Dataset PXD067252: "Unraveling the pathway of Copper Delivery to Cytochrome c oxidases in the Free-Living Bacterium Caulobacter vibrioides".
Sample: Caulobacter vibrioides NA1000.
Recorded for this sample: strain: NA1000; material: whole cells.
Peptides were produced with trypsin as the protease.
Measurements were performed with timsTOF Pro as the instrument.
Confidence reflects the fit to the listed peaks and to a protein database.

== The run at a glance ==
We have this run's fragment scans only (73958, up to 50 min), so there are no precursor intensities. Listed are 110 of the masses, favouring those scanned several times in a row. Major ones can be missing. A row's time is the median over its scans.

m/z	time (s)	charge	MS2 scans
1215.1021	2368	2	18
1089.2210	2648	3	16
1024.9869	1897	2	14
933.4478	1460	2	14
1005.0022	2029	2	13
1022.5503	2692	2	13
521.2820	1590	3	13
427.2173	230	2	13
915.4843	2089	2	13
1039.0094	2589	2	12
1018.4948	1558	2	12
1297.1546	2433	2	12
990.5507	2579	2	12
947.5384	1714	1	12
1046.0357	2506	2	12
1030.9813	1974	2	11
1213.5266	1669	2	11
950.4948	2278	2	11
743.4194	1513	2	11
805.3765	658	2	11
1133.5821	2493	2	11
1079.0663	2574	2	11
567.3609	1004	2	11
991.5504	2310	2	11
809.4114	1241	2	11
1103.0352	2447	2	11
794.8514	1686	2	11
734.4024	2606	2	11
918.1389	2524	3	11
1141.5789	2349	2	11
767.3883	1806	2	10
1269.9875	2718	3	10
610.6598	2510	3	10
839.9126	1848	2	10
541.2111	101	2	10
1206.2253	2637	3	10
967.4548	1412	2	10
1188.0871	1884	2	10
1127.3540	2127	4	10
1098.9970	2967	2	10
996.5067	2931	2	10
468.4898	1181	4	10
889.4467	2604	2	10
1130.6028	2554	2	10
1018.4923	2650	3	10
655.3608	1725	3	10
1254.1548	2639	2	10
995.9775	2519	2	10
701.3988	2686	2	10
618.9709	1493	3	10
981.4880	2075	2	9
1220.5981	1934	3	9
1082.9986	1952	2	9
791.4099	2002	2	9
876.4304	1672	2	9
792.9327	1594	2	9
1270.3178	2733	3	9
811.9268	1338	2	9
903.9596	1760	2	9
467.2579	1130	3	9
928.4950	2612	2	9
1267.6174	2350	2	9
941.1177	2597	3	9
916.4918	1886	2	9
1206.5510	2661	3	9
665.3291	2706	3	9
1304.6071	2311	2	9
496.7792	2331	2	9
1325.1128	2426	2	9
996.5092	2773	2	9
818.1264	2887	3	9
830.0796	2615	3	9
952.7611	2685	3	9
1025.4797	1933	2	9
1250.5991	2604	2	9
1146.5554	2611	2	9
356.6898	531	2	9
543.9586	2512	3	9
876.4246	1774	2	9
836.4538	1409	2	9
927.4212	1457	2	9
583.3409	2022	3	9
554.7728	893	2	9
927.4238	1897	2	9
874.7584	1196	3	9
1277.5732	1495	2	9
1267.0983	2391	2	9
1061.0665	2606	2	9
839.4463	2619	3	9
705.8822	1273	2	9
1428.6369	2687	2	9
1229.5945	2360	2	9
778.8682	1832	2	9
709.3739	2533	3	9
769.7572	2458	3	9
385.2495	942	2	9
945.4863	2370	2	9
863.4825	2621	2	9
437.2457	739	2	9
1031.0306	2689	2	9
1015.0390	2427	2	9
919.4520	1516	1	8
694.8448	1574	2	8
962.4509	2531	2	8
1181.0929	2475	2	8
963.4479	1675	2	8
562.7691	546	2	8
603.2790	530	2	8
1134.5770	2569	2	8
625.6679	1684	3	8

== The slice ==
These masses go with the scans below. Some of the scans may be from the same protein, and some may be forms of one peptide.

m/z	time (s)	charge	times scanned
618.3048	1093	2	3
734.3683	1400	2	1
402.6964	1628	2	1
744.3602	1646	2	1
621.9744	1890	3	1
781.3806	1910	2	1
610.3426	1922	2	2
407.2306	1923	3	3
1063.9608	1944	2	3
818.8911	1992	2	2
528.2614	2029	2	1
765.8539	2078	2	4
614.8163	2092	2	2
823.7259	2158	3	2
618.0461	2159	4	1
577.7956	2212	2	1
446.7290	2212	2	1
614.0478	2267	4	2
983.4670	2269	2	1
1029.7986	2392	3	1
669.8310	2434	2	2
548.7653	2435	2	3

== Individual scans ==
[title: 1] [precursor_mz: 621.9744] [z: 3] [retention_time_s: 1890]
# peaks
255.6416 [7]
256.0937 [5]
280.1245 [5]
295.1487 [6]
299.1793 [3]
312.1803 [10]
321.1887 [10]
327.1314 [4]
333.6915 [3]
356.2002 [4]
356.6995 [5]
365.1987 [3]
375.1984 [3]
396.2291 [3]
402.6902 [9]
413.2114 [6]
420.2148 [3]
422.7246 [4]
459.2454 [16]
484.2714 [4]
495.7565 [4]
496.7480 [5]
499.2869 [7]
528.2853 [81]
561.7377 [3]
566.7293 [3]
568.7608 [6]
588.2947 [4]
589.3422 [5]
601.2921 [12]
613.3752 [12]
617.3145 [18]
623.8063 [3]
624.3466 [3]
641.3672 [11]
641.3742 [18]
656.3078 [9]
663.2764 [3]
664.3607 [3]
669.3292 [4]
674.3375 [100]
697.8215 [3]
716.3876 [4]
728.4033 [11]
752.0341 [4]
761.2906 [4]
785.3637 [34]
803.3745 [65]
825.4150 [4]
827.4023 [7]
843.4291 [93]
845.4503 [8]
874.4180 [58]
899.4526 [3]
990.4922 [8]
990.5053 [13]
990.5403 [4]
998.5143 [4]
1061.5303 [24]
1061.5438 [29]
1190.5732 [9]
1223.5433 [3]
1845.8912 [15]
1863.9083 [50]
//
Sequences that fit:
1. RAVSNLSDFAEGSAFHR, 99%
Peak annotations: 255.64 = b5-H2O 2+; 295.15 = y2-NH3; 312.18 = y2; 321.19 = b6 2+; 396.23 = b4-H2O; 413.21 = b8-H2O 2+; 459.25 = y3; 495.76 = b9 2+; 528.29 = b5; 568.76 = y10 2+; 613.38 = a6; 617.31 = y5; 624.35 = b6-NH3; 641.37 = b6; 674.34 = y6; 728.40 = b7; 785.36 = y7-H2O; 803.37 = y7; 825.42 = b8-H2O; 843.43 = b8; 874.42 = y8; 990.51 = b9; 1061.54 = b10; 1190.57 = b11; 1223.54 = y11; 1863.91 = parent

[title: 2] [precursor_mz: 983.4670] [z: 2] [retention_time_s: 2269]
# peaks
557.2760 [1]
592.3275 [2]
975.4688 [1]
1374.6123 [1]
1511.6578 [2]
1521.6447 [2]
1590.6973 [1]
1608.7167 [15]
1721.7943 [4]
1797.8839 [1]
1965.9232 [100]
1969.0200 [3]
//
Sequences that fit:
1. MLLPHGYEGQGPEHSSAR, 90%
Peak annotations: 557.28 = y5; 592.33 = b5; 1374.61 = y13; 1511.66 = y14; 1590.70 = y15-H2O; 1608.72 = y15; 1721.79 = y16; 1965.92 = parent

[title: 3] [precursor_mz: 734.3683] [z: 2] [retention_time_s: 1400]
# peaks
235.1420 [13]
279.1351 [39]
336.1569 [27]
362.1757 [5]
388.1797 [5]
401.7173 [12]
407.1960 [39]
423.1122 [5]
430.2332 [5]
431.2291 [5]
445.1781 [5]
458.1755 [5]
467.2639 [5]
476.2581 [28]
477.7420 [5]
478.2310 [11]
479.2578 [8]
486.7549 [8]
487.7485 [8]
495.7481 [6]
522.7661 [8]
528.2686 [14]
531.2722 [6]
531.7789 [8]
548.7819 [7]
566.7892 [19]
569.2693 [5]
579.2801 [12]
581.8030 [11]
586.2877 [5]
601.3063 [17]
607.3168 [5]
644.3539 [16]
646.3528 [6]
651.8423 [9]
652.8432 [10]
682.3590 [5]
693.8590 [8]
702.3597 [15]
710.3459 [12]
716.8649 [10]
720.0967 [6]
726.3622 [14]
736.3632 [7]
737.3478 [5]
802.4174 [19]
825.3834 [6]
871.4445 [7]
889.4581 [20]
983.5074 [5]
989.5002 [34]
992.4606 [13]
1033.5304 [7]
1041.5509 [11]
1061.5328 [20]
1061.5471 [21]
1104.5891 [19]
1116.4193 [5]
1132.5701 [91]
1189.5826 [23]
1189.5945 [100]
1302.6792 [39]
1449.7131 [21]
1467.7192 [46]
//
Sequences that fit:
1. YVGRPASASTAAGLM[Oxidation], 99%
Peak annotations: 235.14 = a2; 279.14 = y2; 336.16 = y3; 401.72 = b8 2+; 407.20 = y4; 476.26 = b4; 478.23 = y5; 486.75 = b10-H2O 2+; 495.75 = b10 2+; 522.77 = b11-NH3 2+; 531.27 = b11 2+; 566.79 = b12 2+; 579.28 = y6; 586.29 = b13-H2O 2+; 644.35 = b6; 651.84 = b14 2+; 652.84 = y14 2+; 737.35 = y8; 802.42 = b8; 871.44 = b9-H2O; 889.46 = b9; 992.46 = y11; 1061.53 = b11; 1132.57 = b12; 1189.59 = b13; 1302.68 = b14; 1467.72 = parent

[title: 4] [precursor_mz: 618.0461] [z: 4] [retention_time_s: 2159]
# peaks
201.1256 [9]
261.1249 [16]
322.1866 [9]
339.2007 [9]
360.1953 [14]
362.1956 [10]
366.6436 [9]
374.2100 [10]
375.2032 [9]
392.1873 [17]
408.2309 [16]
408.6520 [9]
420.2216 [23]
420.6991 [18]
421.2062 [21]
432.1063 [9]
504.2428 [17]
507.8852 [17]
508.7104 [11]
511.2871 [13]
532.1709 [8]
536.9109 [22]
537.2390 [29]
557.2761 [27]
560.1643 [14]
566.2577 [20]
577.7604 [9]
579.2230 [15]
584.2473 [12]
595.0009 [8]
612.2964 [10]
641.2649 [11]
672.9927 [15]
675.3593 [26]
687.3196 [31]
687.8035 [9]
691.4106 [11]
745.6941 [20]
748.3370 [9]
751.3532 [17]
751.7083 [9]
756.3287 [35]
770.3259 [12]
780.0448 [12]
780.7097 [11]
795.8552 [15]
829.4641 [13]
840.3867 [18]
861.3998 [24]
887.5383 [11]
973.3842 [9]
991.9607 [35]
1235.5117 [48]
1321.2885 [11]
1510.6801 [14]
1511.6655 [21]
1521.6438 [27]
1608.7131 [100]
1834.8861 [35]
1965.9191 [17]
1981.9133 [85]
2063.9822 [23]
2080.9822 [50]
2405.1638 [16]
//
Compared with scan 2, the neutral mass is about 503.24 Da heavier. Recurring here: that scan's y5, y14 and y15.
Sequences that fit:
1. M[Oxidation]SGLVMLLPHGYEGQGPEHSSAR, 75%
2. MSGLVM[Oxidation]LLPHGYEGQGPEHSSAR, 25%
Peak annotations (best match): 392.19 = y7 2+; 420.22 = y4; 420.70 = y8 2+; 504.24 = b5; 536.91 = y15 3+; 557.28 = y5; 577.76 = y11 2+; 584.25 = int. PHGYE; 612.30 = y17 3+; 641.26 = int. PHGYEG; 687.80 = y13 2+; 745.69 = y21 3+; 751.35 = b14 2+; 756.33 = y14 2+; 795.86 = y15-H2O 2+; 840.39 = y8; 861.40 = y16 2+; 1511.67 = y14; 1608.71 = y15; 1834.89 = y17; 1965.92 = y18

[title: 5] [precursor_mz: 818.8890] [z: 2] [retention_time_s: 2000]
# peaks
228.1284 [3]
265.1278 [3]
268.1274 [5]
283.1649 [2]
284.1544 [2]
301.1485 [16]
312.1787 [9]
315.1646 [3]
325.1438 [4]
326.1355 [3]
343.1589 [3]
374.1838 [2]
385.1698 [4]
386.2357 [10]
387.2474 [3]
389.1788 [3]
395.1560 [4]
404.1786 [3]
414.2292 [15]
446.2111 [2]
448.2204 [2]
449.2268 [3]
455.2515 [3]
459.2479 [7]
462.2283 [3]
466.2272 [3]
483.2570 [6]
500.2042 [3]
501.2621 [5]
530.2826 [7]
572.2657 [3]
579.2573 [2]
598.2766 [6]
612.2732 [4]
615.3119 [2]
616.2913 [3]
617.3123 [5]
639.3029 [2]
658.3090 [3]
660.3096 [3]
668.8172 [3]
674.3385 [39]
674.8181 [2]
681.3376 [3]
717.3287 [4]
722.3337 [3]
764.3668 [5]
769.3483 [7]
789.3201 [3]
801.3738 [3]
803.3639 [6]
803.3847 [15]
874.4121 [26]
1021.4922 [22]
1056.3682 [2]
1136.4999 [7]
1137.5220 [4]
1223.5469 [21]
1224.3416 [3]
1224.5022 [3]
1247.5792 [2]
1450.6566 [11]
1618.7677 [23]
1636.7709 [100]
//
Against scan 1, this peptide measures about 227.14 Da lighter. Shared peaks include that scan's y2, y3, y5, y6, y7, y8 and y11. Moved by the same mass: scan 1's b5 to 301.15 (b3 here), b6 to 414.23 (b4 here), b7 to 501.26 (b5 here), b8 to 616.29 (b6 here).
Sequences that fit:
1. VSNLSDFAEGSAFHR, 99%
Peak annotations: 301.15 = b3; 312.18 = y2; 315.16 = int. SNL; 386.24 = a4; 414.23 = b4; 459.25 = y3; 483.26 = b5-H2O; 501.26 = b5; 530.28 = y4; 598.28 = b6-H2O; 612.27 = y11 2+; 616.29 = b6; 617.31 = y5; 660.31 = y12-NH3 2+; 668.82 = y12 2+; 674.34 = y6; 717.33 = y13-NH3 2+; 769.35 = y14 2+; 803.38 = y7; 874.41 = y8; 1021.49 = y9; 1136.50 = y10; 1223.55 = y11; 1450.66 = y13; 1636.77 = parent

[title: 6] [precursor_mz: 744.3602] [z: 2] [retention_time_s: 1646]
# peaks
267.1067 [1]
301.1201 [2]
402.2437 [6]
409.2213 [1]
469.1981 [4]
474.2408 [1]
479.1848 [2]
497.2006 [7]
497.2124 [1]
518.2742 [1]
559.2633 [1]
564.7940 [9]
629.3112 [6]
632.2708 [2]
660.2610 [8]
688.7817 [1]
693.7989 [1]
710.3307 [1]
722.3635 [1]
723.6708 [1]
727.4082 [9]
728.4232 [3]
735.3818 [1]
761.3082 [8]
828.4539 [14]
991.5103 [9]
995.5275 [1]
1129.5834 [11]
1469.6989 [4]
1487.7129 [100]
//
Sequences that fit:
1. TEEHYTPLN[Deamidated]NIR, 95%
Peak annotations: 402.24 = y3; 479.18 = b4-H2O; 497.20 = b4; 564.79 = y9 2+; 629.31 = y10 2+; 660.26 = b5; 727.41 = y6; 761.31 = b6; 828.45 = y7; 991.51 = y8; 1487.71 = parent

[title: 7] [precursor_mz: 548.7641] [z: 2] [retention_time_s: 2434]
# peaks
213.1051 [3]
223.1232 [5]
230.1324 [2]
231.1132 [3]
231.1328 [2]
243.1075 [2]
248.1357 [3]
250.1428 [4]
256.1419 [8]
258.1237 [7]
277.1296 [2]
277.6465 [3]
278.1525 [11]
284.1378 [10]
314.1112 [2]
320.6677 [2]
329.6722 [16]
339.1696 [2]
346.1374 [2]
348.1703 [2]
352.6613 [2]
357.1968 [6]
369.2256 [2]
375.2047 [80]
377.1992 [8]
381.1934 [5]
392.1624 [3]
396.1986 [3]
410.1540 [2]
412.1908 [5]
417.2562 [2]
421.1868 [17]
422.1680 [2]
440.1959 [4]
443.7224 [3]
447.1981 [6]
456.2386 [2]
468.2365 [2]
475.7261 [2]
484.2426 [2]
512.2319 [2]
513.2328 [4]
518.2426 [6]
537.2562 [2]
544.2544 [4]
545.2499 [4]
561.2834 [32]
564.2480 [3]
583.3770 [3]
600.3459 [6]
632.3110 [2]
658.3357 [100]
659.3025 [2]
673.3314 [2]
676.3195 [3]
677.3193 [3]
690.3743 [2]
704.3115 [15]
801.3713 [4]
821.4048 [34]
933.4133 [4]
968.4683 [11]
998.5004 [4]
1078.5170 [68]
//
Sequences that fit:
1. QFYPWPMK, 99%
Peak annotations: 248.14 = a2; 256.14 = int. PW-CO; 258.12 = b2-H2O; 278.15 = y2; 284.14 = int. PW; 329.67 = y5 2+; 357.20 = y3-H2O; 375.20 = y3; 381.19 = int. PWP; 421.19 = b3-H2O; 422.17 = b3-NH3; 447.20 = int. YPW; 512.23 = int. PWPM; 518.24 = b4-H2O; 544.25 = y4-NH3; 561.28 = y4; 658.34 = y5; 704.31 = b5-H2O; 801.37 = b6-H2O; 821.40 = y6; 968.47 = y7

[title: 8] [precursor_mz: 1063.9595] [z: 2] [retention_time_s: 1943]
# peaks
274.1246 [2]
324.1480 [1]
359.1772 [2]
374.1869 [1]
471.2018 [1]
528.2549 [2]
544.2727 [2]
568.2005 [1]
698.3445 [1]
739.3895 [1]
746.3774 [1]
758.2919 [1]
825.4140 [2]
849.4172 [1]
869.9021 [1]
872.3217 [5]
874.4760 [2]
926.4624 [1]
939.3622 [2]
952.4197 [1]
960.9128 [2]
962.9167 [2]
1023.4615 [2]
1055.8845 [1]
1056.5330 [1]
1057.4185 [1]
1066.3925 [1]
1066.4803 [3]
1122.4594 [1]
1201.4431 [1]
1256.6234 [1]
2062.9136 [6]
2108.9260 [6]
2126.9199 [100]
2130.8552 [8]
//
Sequences that fit:
1. FGHNEGDDPTMTSPLM[Oxidation]YAK, 60%
Peak annotations: 324.15 = b3-H2O; 528.25 = y4; 825.41 = y7; 872.32 = b8; 926.46 = y8; 1201.44 = b11; 2126.92 = parent

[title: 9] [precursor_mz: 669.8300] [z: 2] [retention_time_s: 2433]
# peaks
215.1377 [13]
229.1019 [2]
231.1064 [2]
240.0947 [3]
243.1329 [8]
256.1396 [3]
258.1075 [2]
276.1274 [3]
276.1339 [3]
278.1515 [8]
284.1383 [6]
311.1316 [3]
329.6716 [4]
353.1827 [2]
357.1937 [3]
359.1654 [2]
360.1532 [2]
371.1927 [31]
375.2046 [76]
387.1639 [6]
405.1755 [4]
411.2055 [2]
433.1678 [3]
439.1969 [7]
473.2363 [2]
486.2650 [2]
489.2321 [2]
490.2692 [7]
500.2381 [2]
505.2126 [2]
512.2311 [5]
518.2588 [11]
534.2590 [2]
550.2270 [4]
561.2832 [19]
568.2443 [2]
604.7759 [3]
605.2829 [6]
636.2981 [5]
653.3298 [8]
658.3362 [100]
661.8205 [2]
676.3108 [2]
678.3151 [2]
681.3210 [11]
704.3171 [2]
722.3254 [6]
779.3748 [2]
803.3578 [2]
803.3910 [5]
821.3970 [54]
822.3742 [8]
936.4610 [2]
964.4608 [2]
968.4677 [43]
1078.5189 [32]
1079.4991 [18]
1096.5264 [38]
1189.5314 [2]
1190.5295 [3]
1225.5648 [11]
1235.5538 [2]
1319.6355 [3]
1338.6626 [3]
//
Relative to scan 7, this peptide measures about 242.13 Da heavier. Shared peaks include that scan's y2, y3, y4, y5, y5 2+, y6 and y7.
Sequences that fit:
1. LEQFYPWPMK, 99%
Peak annotations: 215.14 = a2; 229.10 = int. PM; 240.09 = int. EQ-H2O; 243.13 = b2; 258.11 = int. EQ; 276.13 = int. QF; 278.15 = y2; 284.14 = int. PW; 329.67 = y5 2+; 353.18 = b3-H2O; 357.19 = y3-H2O; 371.19 = b3; 375.20 = y3; 387.16 = int. EQF-H2O; 405.18 = int. EQF; 411.21 = y6 2+; 439.20 = int. QFY; 512.23 = int. PWPM; 518.26 = b4; 561.28 = y4; 604.78 = y9-NH3 2+; 653.33 = a5; 658.34 = y5; 681.32 = b5; 821.40 = y6; 936.46 = a7; 964.46 = b7; 968.47 = y7; 1079.50 = y8-NH3; 1096.53 = y8; 1225.56 = y9

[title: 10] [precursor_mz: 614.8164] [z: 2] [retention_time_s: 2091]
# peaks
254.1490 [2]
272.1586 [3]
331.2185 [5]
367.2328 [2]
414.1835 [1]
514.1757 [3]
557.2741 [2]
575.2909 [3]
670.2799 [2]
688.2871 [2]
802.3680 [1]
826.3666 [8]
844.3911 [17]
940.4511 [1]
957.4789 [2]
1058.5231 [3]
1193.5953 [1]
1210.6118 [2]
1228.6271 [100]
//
Sequences that fit:
1. GLTLPGDEDRR, 99%
Peak annotations: 254.15 = b3-H2O; 272.16 = b3; 331.22 = y2; 367.23 = b4-H2O; 414.18 = y7-NH3 2+; 514.18 = int. PGDED; 557.27 = y4-H2O; 575.29 = y4; 670.28 = int. PGDEDR; 826.37 = y7-H2O; 844.39 = y7; 940.45 = y8-NH3; 957.48 = y8; 1058.52 = y9; 1228.63 = parent

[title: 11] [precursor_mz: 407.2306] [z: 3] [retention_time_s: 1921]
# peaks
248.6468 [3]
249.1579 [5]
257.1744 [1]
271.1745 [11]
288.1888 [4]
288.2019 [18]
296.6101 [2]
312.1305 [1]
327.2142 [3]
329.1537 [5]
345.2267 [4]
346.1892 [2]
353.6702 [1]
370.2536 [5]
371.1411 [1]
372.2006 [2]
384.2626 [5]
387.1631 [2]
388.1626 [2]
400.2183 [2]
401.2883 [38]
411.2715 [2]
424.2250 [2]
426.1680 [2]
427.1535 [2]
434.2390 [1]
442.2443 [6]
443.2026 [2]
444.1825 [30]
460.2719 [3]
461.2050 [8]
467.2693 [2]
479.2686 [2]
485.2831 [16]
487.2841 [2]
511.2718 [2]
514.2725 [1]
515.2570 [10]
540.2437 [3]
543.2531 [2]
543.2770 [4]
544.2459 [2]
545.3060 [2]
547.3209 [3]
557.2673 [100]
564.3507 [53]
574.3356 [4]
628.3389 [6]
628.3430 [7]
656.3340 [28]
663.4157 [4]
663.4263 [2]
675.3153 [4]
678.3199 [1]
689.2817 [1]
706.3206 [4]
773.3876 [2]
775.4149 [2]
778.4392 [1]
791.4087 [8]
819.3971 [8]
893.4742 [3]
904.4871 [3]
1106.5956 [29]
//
Sequences that fit:
1. LGRDDVYLLR, 99%
Peak annotations: 271.17 = y2-NH3; 288.20 = y2; 327.21 = b3; 329.15 = int. GRD; 384.26 = y3-NH3; 387.16 = int. RDD; 401.29 = y3; 424.23 = b4-H2O; 442.24 = b4; 444.18 = int. GRDD; 514.27 = b9-H2O 2+; 540.24 = b5-NH3; 547.32 = y4-NH3; 557.27 = b5; 564.35 = y4; 628.34 = a6; 656.33 = b6; 663.42 = y5; 778.44 = y6; 791.41 = a7; 819.40 = b7; 893.47 = y7; 1106.60 = y9

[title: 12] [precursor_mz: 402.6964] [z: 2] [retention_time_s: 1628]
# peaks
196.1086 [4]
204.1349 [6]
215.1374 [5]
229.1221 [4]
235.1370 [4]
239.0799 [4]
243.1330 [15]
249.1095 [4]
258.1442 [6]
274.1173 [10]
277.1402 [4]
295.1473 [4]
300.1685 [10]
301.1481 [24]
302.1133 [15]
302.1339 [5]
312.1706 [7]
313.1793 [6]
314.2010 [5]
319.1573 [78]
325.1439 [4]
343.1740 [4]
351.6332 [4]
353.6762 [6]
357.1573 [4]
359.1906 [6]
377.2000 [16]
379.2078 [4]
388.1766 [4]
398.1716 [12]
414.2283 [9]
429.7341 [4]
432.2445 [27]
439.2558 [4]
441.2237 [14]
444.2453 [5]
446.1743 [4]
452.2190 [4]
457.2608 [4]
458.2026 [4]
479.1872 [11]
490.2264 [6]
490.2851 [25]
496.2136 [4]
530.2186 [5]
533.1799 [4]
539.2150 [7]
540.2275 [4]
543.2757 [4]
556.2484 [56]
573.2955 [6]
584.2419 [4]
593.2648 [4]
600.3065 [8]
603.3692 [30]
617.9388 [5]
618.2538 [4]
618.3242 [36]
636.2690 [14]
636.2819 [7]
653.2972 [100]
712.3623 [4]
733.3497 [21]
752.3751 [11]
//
Sequences that fit:
1. ADWLDGK, 99%
Peak annotations: 204.13 = y2; 301.15 = y3-H2O; 302.13 = y3-NH3; 319.16 = y3; 432.24 = y4; 618.32 = y5; 733.35 = y6

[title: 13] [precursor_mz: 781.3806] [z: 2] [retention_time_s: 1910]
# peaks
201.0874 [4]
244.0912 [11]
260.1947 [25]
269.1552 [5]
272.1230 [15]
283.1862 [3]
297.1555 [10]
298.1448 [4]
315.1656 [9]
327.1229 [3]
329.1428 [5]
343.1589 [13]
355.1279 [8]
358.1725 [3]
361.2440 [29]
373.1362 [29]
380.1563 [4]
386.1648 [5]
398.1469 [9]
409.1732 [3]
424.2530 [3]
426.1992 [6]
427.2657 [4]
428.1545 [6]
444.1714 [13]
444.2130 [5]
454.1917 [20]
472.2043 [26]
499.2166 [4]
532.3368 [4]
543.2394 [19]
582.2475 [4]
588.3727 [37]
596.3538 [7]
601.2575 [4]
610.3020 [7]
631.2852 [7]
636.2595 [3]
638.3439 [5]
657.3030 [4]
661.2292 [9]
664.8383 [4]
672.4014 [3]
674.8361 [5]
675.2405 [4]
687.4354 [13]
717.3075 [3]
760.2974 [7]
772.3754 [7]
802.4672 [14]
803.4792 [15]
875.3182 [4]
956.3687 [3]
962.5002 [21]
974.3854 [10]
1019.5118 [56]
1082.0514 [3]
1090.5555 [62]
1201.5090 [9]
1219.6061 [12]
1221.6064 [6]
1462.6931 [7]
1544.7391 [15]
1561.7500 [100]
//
Sequences that fit:
1. VDGAEAGC[Carbamidomethyl]DVGGITLK, 99%
Peak annotations: 201.09 = int. AE; 244.09 = int. DGA; 260.19 = y2; 272.12 = b3; 315.17 = a4; 329.14 = int. GAEA; 343.16 = b4; 361.24 = y3; 373.14 = int. DGAE; 454.19 = b5-H2O; 472.20 = b5; 543.24 = b6; 582.25 = b7-H2O; 588.37 = y6; 610.30 = y12 2+; 687.44 = y7; 760.30 = b8; 772.38 = parent-H2O 2+; 802.47 = y8; 875.32 = b9; 956.37 = b10-H2O; 962.50 = y9; 974.39 = b10; 1019.51 = y10; 1090.56 = y11; 1201.51 = b13; 1219.61 = y12; 1462.69 = y15; 1561.75 = parent

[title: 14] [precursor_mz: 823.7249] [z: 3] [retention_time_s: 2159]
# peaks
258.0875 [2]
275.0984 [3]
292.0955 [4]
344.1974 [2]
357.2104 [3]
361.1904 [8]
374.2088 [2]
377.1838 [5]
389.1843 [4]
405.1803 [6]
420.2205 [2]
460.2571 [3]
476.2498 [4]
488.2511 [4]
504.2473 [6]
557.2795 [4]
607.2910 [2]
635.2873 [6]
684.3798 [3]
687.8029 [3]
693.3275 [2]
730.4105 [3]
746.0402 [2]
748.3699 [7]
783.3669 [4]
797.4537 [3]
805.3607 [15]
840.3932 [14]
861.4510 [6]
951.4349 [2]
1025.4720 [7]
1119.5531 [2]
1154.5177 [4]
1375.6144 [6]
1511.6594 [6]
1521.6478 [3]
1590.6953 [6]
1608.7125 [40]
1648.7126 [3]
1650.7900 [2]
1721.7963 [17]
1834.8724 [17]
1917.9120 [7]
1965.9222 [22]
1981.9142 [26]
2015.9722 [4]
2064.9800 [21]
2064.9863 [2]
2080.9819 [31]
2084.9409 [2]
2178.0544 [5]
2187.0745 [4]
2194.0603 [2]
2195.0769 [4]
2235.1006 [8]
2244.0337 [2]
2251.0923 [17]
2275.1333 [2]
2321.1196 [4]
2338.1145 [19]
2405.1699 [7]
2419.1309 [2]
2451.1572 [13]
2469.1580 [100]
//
Compared with scan 2, this peptide measures about 503.23 Da heavier. Shared peaks include that scan's y5, y14, y15 and y16.
Sequences that fit:
1. M[Oxidation]SGLVMLLPHGYEGQGPEHSSAR, 85%
2. MSGLVM[Oxidation]LLPHGYEGQGPEHSSAR, 15%
Peak annotations (best match): 292.10 = b3; 344.20 = int. LVM; 357.21 = int. SGLV; 377.18 = a4; 405.18 = b4; 420.22 = y4; 476.25 = a5; 504.25 = b5; 557.28 = y5; 607.29 = a6; 635.29 = b6; 687.80 = y13 2+; 748.37 = b7; 783.37 = y7; 797.45 = b8-CH4SO; 840.39 = y8; 861.45 = b8; 951.43 = y9-NH3; 1025.47 = y10; 1154.52 = y11; 1511.66 = y14; 1590.70 = y15-H2O; 1608.71 = y15; 1721.80 = y16; 1834.87 = y17; 1965.92 = y18; 2064.99 = y19; 2178.05 = y20; 2235.10 = y21; 2469.16 = parent

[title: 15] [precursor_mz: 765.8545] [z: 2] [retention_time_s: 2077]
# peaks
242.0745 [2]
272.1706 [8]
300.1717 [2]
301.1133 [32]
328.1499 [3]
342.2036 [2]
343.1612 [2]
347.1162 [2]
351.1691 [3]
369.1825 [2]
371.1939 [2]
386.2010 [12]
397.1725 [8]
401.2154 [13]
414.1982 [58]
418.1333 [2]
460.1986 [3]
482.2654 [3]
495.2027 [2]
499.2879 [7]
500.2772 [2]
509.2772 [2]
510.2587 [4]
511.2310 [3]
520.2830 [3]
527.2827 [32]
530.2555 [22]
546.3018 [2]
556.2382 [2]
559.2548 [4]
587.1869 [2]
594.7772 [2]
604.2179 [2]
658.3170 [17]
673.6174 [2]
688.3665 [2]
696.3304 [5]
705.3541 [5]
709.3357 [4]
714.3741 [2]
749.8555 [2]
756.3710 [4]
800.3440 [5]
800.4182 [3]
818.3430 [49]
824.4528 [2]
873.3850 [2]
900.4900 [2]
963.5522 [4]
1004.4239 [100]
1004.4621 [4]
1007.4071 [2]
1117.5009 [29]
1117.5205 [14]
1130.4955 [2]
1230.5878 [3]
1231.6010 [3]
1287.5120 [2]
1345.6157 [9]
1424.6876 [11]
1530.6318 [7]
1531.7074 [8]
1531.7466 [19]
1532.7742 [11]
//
Sequences that fit:
1. NADLIWC[Carbamidomethyl]QEEPR, 99%
Peak annotations: 272.17 = y2; 300.17 = int. IW; 301.11 = b3; 342.20 = int. DLI; 347.12 = int. WC[Carbamidomethyl]; 386.20 = a4; 397.17 = b4-NH3; 401.22 = y3; 414.20 = b4; 460.20 = int. IWC[Carbamidomethyl]; 499.29 = a5; 509.28 = b5-H2O; 510.26 = b5-NH3; 527.28 = b5; 530.26 = y4; 559.25 = y8 2+; 604.22 = int. WC[Carbamidomethyl]QE; 658.32 = y5; 696.33 = b6-NH3; 800.34 = y6-H2O; 818.34 = y6; 873.39 = b7; 1004.42 = y7; 1117.50 = y8; 1130.50 = b9; 1230.59 = y9; 1231.60 = y9 isotope; 1345.62 = y10

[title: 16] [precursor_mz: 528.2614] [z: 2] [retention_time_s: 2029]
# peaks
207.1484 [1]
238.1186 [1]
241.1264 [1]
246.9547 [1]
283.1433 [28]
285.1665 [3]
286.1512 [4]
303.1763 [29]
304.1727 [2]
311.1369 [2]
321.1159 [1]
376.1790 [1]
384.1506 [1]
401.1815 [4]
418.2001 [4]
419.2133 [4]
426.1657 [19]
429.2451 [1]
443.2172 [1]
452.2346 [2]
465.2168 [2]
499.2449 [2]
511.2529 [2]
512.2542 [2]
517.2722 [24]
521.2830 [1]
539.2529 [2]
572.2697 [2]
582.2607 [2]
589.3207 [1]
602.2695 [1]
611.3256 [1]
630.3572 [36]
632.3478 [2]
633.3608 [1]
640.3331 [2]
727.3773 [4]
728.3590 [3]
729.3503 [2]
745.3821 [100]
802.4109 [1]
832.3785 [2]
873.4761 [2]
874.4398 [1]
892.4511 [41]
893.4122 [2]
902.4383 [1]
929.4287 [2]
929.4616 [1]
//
Sequences that fit:
1. YFDLVDQR, 99%
Peak annotations: 283.14 = a2; 285.17 = y2-H2O; 286.15 = y2-NH3; 303.18 = y2; 311.14 = b2; 401.18 = y3-NH3; 418.20 = y3; 426.17 = b3; 511.25 = a4; 517.27 = y4; 539.25 = b4; 630.36 = y5; 727.38 = y6-H2O; 728.36 = y6-NH3; 745.38 = y6; 874.44 = y7-H2O; 892.45 = y7

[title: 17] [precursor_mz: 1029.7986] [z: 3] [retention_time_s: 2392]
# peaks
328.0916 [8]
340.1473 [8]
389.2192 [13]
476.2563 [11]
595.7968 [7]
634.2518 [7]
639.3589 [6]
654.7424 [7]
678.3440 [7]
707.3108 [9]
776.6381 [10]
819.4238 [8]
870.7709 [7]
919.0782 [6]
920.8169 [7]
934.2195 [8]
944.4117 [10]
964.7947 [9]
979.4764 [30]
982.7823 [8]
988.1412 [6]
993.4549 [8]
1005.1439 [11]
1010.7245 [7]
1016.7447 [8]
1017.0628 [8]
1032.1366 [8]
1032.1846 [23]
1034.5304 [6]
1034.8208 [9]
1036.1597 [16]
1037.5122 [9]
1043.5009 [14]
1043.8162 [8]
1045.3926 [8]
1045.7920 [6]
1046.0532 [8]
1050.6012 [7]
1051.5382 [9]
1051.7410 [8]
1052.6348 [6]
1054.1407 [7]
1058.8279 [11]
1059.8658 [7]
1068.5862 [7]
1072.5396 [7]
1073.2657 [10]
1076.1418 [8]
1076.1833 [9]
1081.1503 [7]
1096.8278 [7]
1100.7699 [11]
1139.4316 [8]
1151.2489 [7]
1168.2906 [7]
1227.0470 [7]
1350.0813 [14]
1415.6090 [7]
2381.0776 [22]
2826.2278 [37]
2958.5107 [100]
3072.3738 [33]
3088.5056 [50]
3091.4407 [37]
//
Sequences that fit: no reliable match

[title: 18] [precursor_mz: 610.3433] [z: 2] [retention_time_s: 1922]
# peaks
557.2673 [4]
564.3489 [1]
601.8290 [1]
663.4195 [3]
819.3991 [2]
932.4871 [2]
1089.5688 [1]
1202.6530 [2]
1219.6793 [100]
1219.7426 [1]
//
Same neutral mass as scan 11, in a different charge state and at about the same time. Recurring here: that scan's b5, b7, y4 and y5.
Sequences that fit:
1. LGRDDVYLLR, 90%
Peak annotations: 557.27 = b5; 564.35 = y4; 601.83 = parent-NH3 2+; 663.42 = y5; 819.40 = b7; 932.49 = b8; 1089.57 = y9-NH3; 1219.68 = parent

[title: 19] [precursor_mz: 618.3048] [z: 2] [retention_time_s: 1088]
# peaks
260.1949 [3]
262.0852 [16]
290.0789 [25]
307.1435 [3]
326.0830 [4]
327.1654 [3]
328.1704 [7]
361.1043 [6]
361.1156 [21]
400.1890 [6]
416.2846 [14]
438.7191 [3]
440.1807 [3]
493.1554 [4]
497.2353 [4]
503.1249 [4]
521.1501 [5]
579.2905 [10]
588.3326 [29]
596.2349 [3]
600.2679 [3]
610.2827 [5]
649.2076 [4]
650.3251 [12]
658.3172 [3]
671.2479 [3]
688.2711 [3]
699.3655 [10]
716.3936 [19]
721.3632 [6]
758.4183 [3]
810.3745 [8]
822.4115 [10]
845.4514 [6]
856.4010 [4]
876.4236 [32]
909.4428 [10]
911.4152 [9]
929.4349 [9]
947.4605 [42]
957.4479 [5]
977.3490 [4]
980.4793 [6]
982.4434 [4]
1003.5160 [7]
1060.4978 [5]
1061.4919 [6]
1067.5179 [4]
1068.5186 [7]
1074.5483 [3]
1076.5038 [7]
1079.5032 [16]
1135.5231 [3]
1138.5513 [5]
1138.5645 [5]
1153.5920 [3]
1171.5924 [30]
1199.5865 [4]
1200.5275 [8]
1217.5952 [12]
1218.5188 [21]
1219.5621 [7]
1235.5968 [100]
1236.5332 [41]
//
Sequences that fit:
1. PASASTAAGLM[Oxidation]SR, 90%
Peak annotations: 327.17 = b4; 497.24 = b6-H2O; 579.29 = y5; 650.33 = y6; 721.36 = y7; 758.42 = y8-CH4SO; 822.41 = y8; 909.44 = y9; 980.48 = y10; 1003.52 = y11-CH4SO; 1061.49 = b12; 1067.52 = y11; 1074.55 = y12-CH4SO; 1138.55 = y12; 1235.60 = parent

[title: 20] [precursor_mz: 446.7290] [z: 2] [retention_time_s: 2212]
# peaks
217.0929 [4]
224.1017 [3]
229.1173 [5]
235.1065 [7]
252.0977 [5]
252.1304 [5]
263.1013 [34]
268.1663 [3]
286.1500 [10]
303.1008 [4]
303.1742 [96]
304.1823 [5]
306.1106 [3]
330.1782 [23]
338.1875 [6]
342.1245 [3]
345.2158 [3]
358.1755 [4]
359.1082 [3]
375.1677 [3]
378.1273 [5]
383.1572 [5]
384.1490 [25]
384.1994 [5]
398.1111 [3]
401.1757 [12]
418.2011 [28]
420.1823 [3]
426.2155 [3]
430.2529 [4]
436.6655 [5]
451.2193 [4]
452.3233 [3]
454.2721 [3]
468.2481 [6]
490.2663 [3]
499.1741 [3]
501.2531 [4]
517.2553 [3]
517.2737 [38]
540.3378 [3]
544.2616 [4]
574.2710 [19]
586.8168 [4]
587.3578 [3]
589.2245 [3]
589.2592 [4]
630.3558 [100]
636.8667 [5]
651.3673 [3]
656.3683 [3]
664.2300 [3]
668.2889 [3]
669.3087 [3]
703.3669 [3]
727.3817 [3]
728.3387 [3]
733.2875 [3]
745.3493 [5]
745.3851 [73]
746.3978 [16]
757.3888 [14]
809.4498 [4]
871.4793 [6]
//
Against scan 16, the neutral mass is about 163.06 Da lighter. Shared peaks include scan 16's y2, y3, y4, y5 and y6. Shifted by that mass: that scan's b3 to 263.10 (b2 here).
Sequences that fit:
1. FDLVDQR, 99%
Peak annotations: 229.12 = int. DL; 235.11 = a2; 263.10 = b2; 286.15 = y2-NH3; 303.17 = y2; 358.18 = b3-H2O; 401.18 = y3-NH3; 418.20 = y3; 517.27 = y4; 630.36 = y5; 727.38 = y6-H2O; 745.39 = y6

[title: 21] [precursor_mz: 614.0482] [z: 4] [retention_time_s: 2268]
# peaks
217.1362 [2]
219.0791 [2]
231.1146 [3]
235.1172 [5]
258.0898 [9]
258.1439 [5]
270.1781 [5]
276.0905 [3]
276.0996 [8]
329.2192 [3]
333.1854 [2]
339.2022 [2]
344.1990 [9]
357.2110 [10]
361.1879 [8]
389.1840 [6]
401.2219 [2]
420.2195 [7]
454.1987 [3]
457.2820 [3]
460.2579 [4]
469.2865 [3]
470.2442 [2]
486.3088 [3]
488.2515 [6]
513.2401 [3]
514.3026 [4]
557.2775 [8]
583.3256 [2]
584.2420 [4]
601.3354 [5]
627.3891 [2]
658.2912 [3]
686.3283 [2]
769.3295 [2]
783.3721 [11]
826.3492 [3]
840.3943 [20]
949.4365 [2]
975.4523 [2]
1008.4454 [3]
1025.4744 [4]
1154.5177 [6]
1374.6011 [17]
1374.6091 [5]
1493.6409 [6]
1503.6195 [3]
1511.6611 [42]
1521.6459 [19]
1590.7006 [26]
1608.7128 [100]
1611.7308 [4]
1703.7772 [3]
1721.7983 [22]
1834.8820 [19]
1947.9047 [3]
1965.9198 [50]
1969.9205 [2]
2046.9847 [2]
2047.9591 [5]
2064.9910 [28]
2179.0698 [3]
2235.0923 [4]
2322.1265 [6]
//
Relative to scan 14, this peptide measures about 15.99 Da lighter. Shared peaks include that scan's y11, y14, y15, y16, y17, y18, y19 and y21. Shifted by that mass: that scan's b3 to 276.10, b4 to 389.18, b5 to 488.25.
Sequences that fit:
1. MSGLVMLLPHGYEGQGPEHSSAR, 99%
Peak annotations: 219.08 = b2; 231.11 = int. VM; 235.12 = int. PH; 258.09 = b3-H2O; 258.14 = int. SGL; 276.10 = b3; 333.19 = y3; 344.20 = int. LVM; 357.21 = int. SGLV; 361.19 = a4; 389.18 = b4; 401.22 = int. GLVM; 420.22 = y4; 457.28 = int. LVML; 460.26 = a5; 470.24 = b5-H2O; 488.25 = b5; 513.24 = y10 2+; 557.28 = y5; 584.24 = int. PHGYE; 783.37 = y7; 840.39 = y8; 1008.45 = y10-NH3; 1025.47 = y10; 1154.52 = y11; 1374.60 = y13; 1493.64 = y14-H2O; 1511.66 = y14; 1590.70 = y15-H2O; 1608.71 = y15; 1703.78 = y16-H2O; 1721.80 = y16; 1834.88 = y17; 1947.90 = y18-H2O; 1965.92 = y18; 2046.98 = y19-H2O; 2047.96 = y19-NH3; 2064.99 = y19; 2235.09 = y21; 2322.13 = y22

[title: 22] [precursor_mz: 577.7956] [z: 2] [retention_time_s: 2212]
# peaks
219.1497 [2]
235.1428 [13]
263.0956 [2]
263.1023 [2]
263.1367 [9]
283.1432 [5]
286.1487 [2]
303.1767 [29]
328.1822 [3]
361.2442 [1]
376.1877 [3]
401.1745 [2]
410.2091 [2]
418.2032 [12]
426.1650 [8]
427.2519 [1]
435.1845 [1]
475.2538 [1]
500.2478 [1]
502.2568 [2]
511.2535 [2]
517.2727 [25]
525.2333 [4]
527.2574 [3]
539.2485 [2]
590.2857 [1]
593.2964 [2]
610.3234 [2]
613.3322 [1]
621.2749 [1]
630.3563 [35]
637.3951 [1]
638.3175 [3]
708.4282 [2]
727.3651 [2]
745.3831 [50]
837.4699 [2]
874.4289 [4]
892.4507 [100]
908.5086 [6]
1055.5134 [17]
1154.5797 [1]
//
Relative to scan 16, the neutral mass is about 99.07 Da heavier. Shared peaks include scan 16's y2, y3, y4, y5, y6 and y7. Moved by the same mass: that scan's b2 to 410.21 (b3 here), b3 to 525.23 (b4 here), b4 to 638.32 (b5 here).
Sequences that fit:
1. VYFDLVDQR, 99%
Peak annotations: 235.14 = a2; 263.10 = int. FD; 263.14 = b2; 286.15 = y2-NH3; 303.18 = y2; 376.19 = int. FDL; 401.17 = y3-NH3; 410.21 = b3; 418.20 = y3; 426.17 = int. YFD; 475.25 = int. FDLV; 500.25 = y4-NH3; 517.27 = y4; 525.23 = b4; 539.25 = int. YFDL; 610.32 = a5; 613.33 = y5-NH3; 630.36 = y5; 638.32 = b5; 727.37 = y6-H2O; 745.38 = y6; 892.45 = y7; 1055.51 = y8; 1154.58 = parent
Another precursor seems to contribute: FVAEAYILTK (2+, m/z 577.83): 361.24 = y3; 637.40 = y5; 708.43 = y6; 837.47 = y7; 908.51 = y8

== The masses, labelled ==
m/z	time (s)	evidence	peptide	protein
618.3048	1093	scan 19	PASASTAAGLM[Oxidation]SR	sucA
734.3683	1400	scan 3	YVGRPASASTAAGLM[Oxidation]	sucA
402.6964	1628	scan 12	ADWLDGK	sucA
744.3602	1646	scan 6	TEEHYTPLN[Deamidated]NIR	sucA
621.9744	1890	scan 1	RAVSNLSDFAEGSAFHR	sucA
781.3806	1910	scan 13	VDGAEAGC[Carbamidomethyl]DVGGITLK	sucA
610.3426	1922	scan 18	LGRDDVYLLR	sucA
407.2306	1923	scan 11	LGRDDVYLLR	sucA
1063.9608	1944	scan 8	FGHNEGDDPTMTSPLM[Oxidation]YAK (uncertain)	sucA, if the peptide is right
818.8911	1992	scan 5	VSNLSDFAEGSAFHR	sucA
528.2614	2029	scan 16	YFDLVDQR	sucA
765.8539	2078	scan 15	NADLIWC[Carbamidomethyl]QEEPR	sucA
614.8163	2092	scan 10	GLTLPGDEDRR	sucA
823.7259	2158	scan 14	M[Oxidation]SGLVMLLPHGYEGQGPEHSSAR (site uncertain)	sucA
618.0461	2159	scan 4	M[Oxidation]SGLVMLLPHGYEGQGPEHSSAR (site uncertain)	sucA
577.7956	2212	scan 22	VYFDLVDQR	sucA
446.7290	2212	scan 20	FDLVDQR	sucA
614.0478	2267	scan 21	MSGLVMLLPHGYEGQGPEHSSAR	sucA
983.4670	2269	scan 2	MLLPHGYEGQGPEHSSAR	sucA
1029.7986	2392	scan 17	unknown	-
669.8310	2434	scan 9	LEQFYPWPMK	sucA
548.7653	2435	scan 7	QFYPWPMK	sucA

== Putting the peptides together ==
- Scans 1, 2, 3, 4, 5, 6, 7, 9, 10, 11, 12, 13, 14, 15, 16, 18, 19, 20, 21 and 22: 17 peptides of 2-oxoglutarate dehydrogenase E1 component (sucA, A0A0H3C4B5). These scans cover residues 567-573, 576-586, 677-688, 753-775, 828-844, 847-862, 877-885, 888-907, 918-929 and 957-973 of its 987 residues. Scan 8 may belong here too.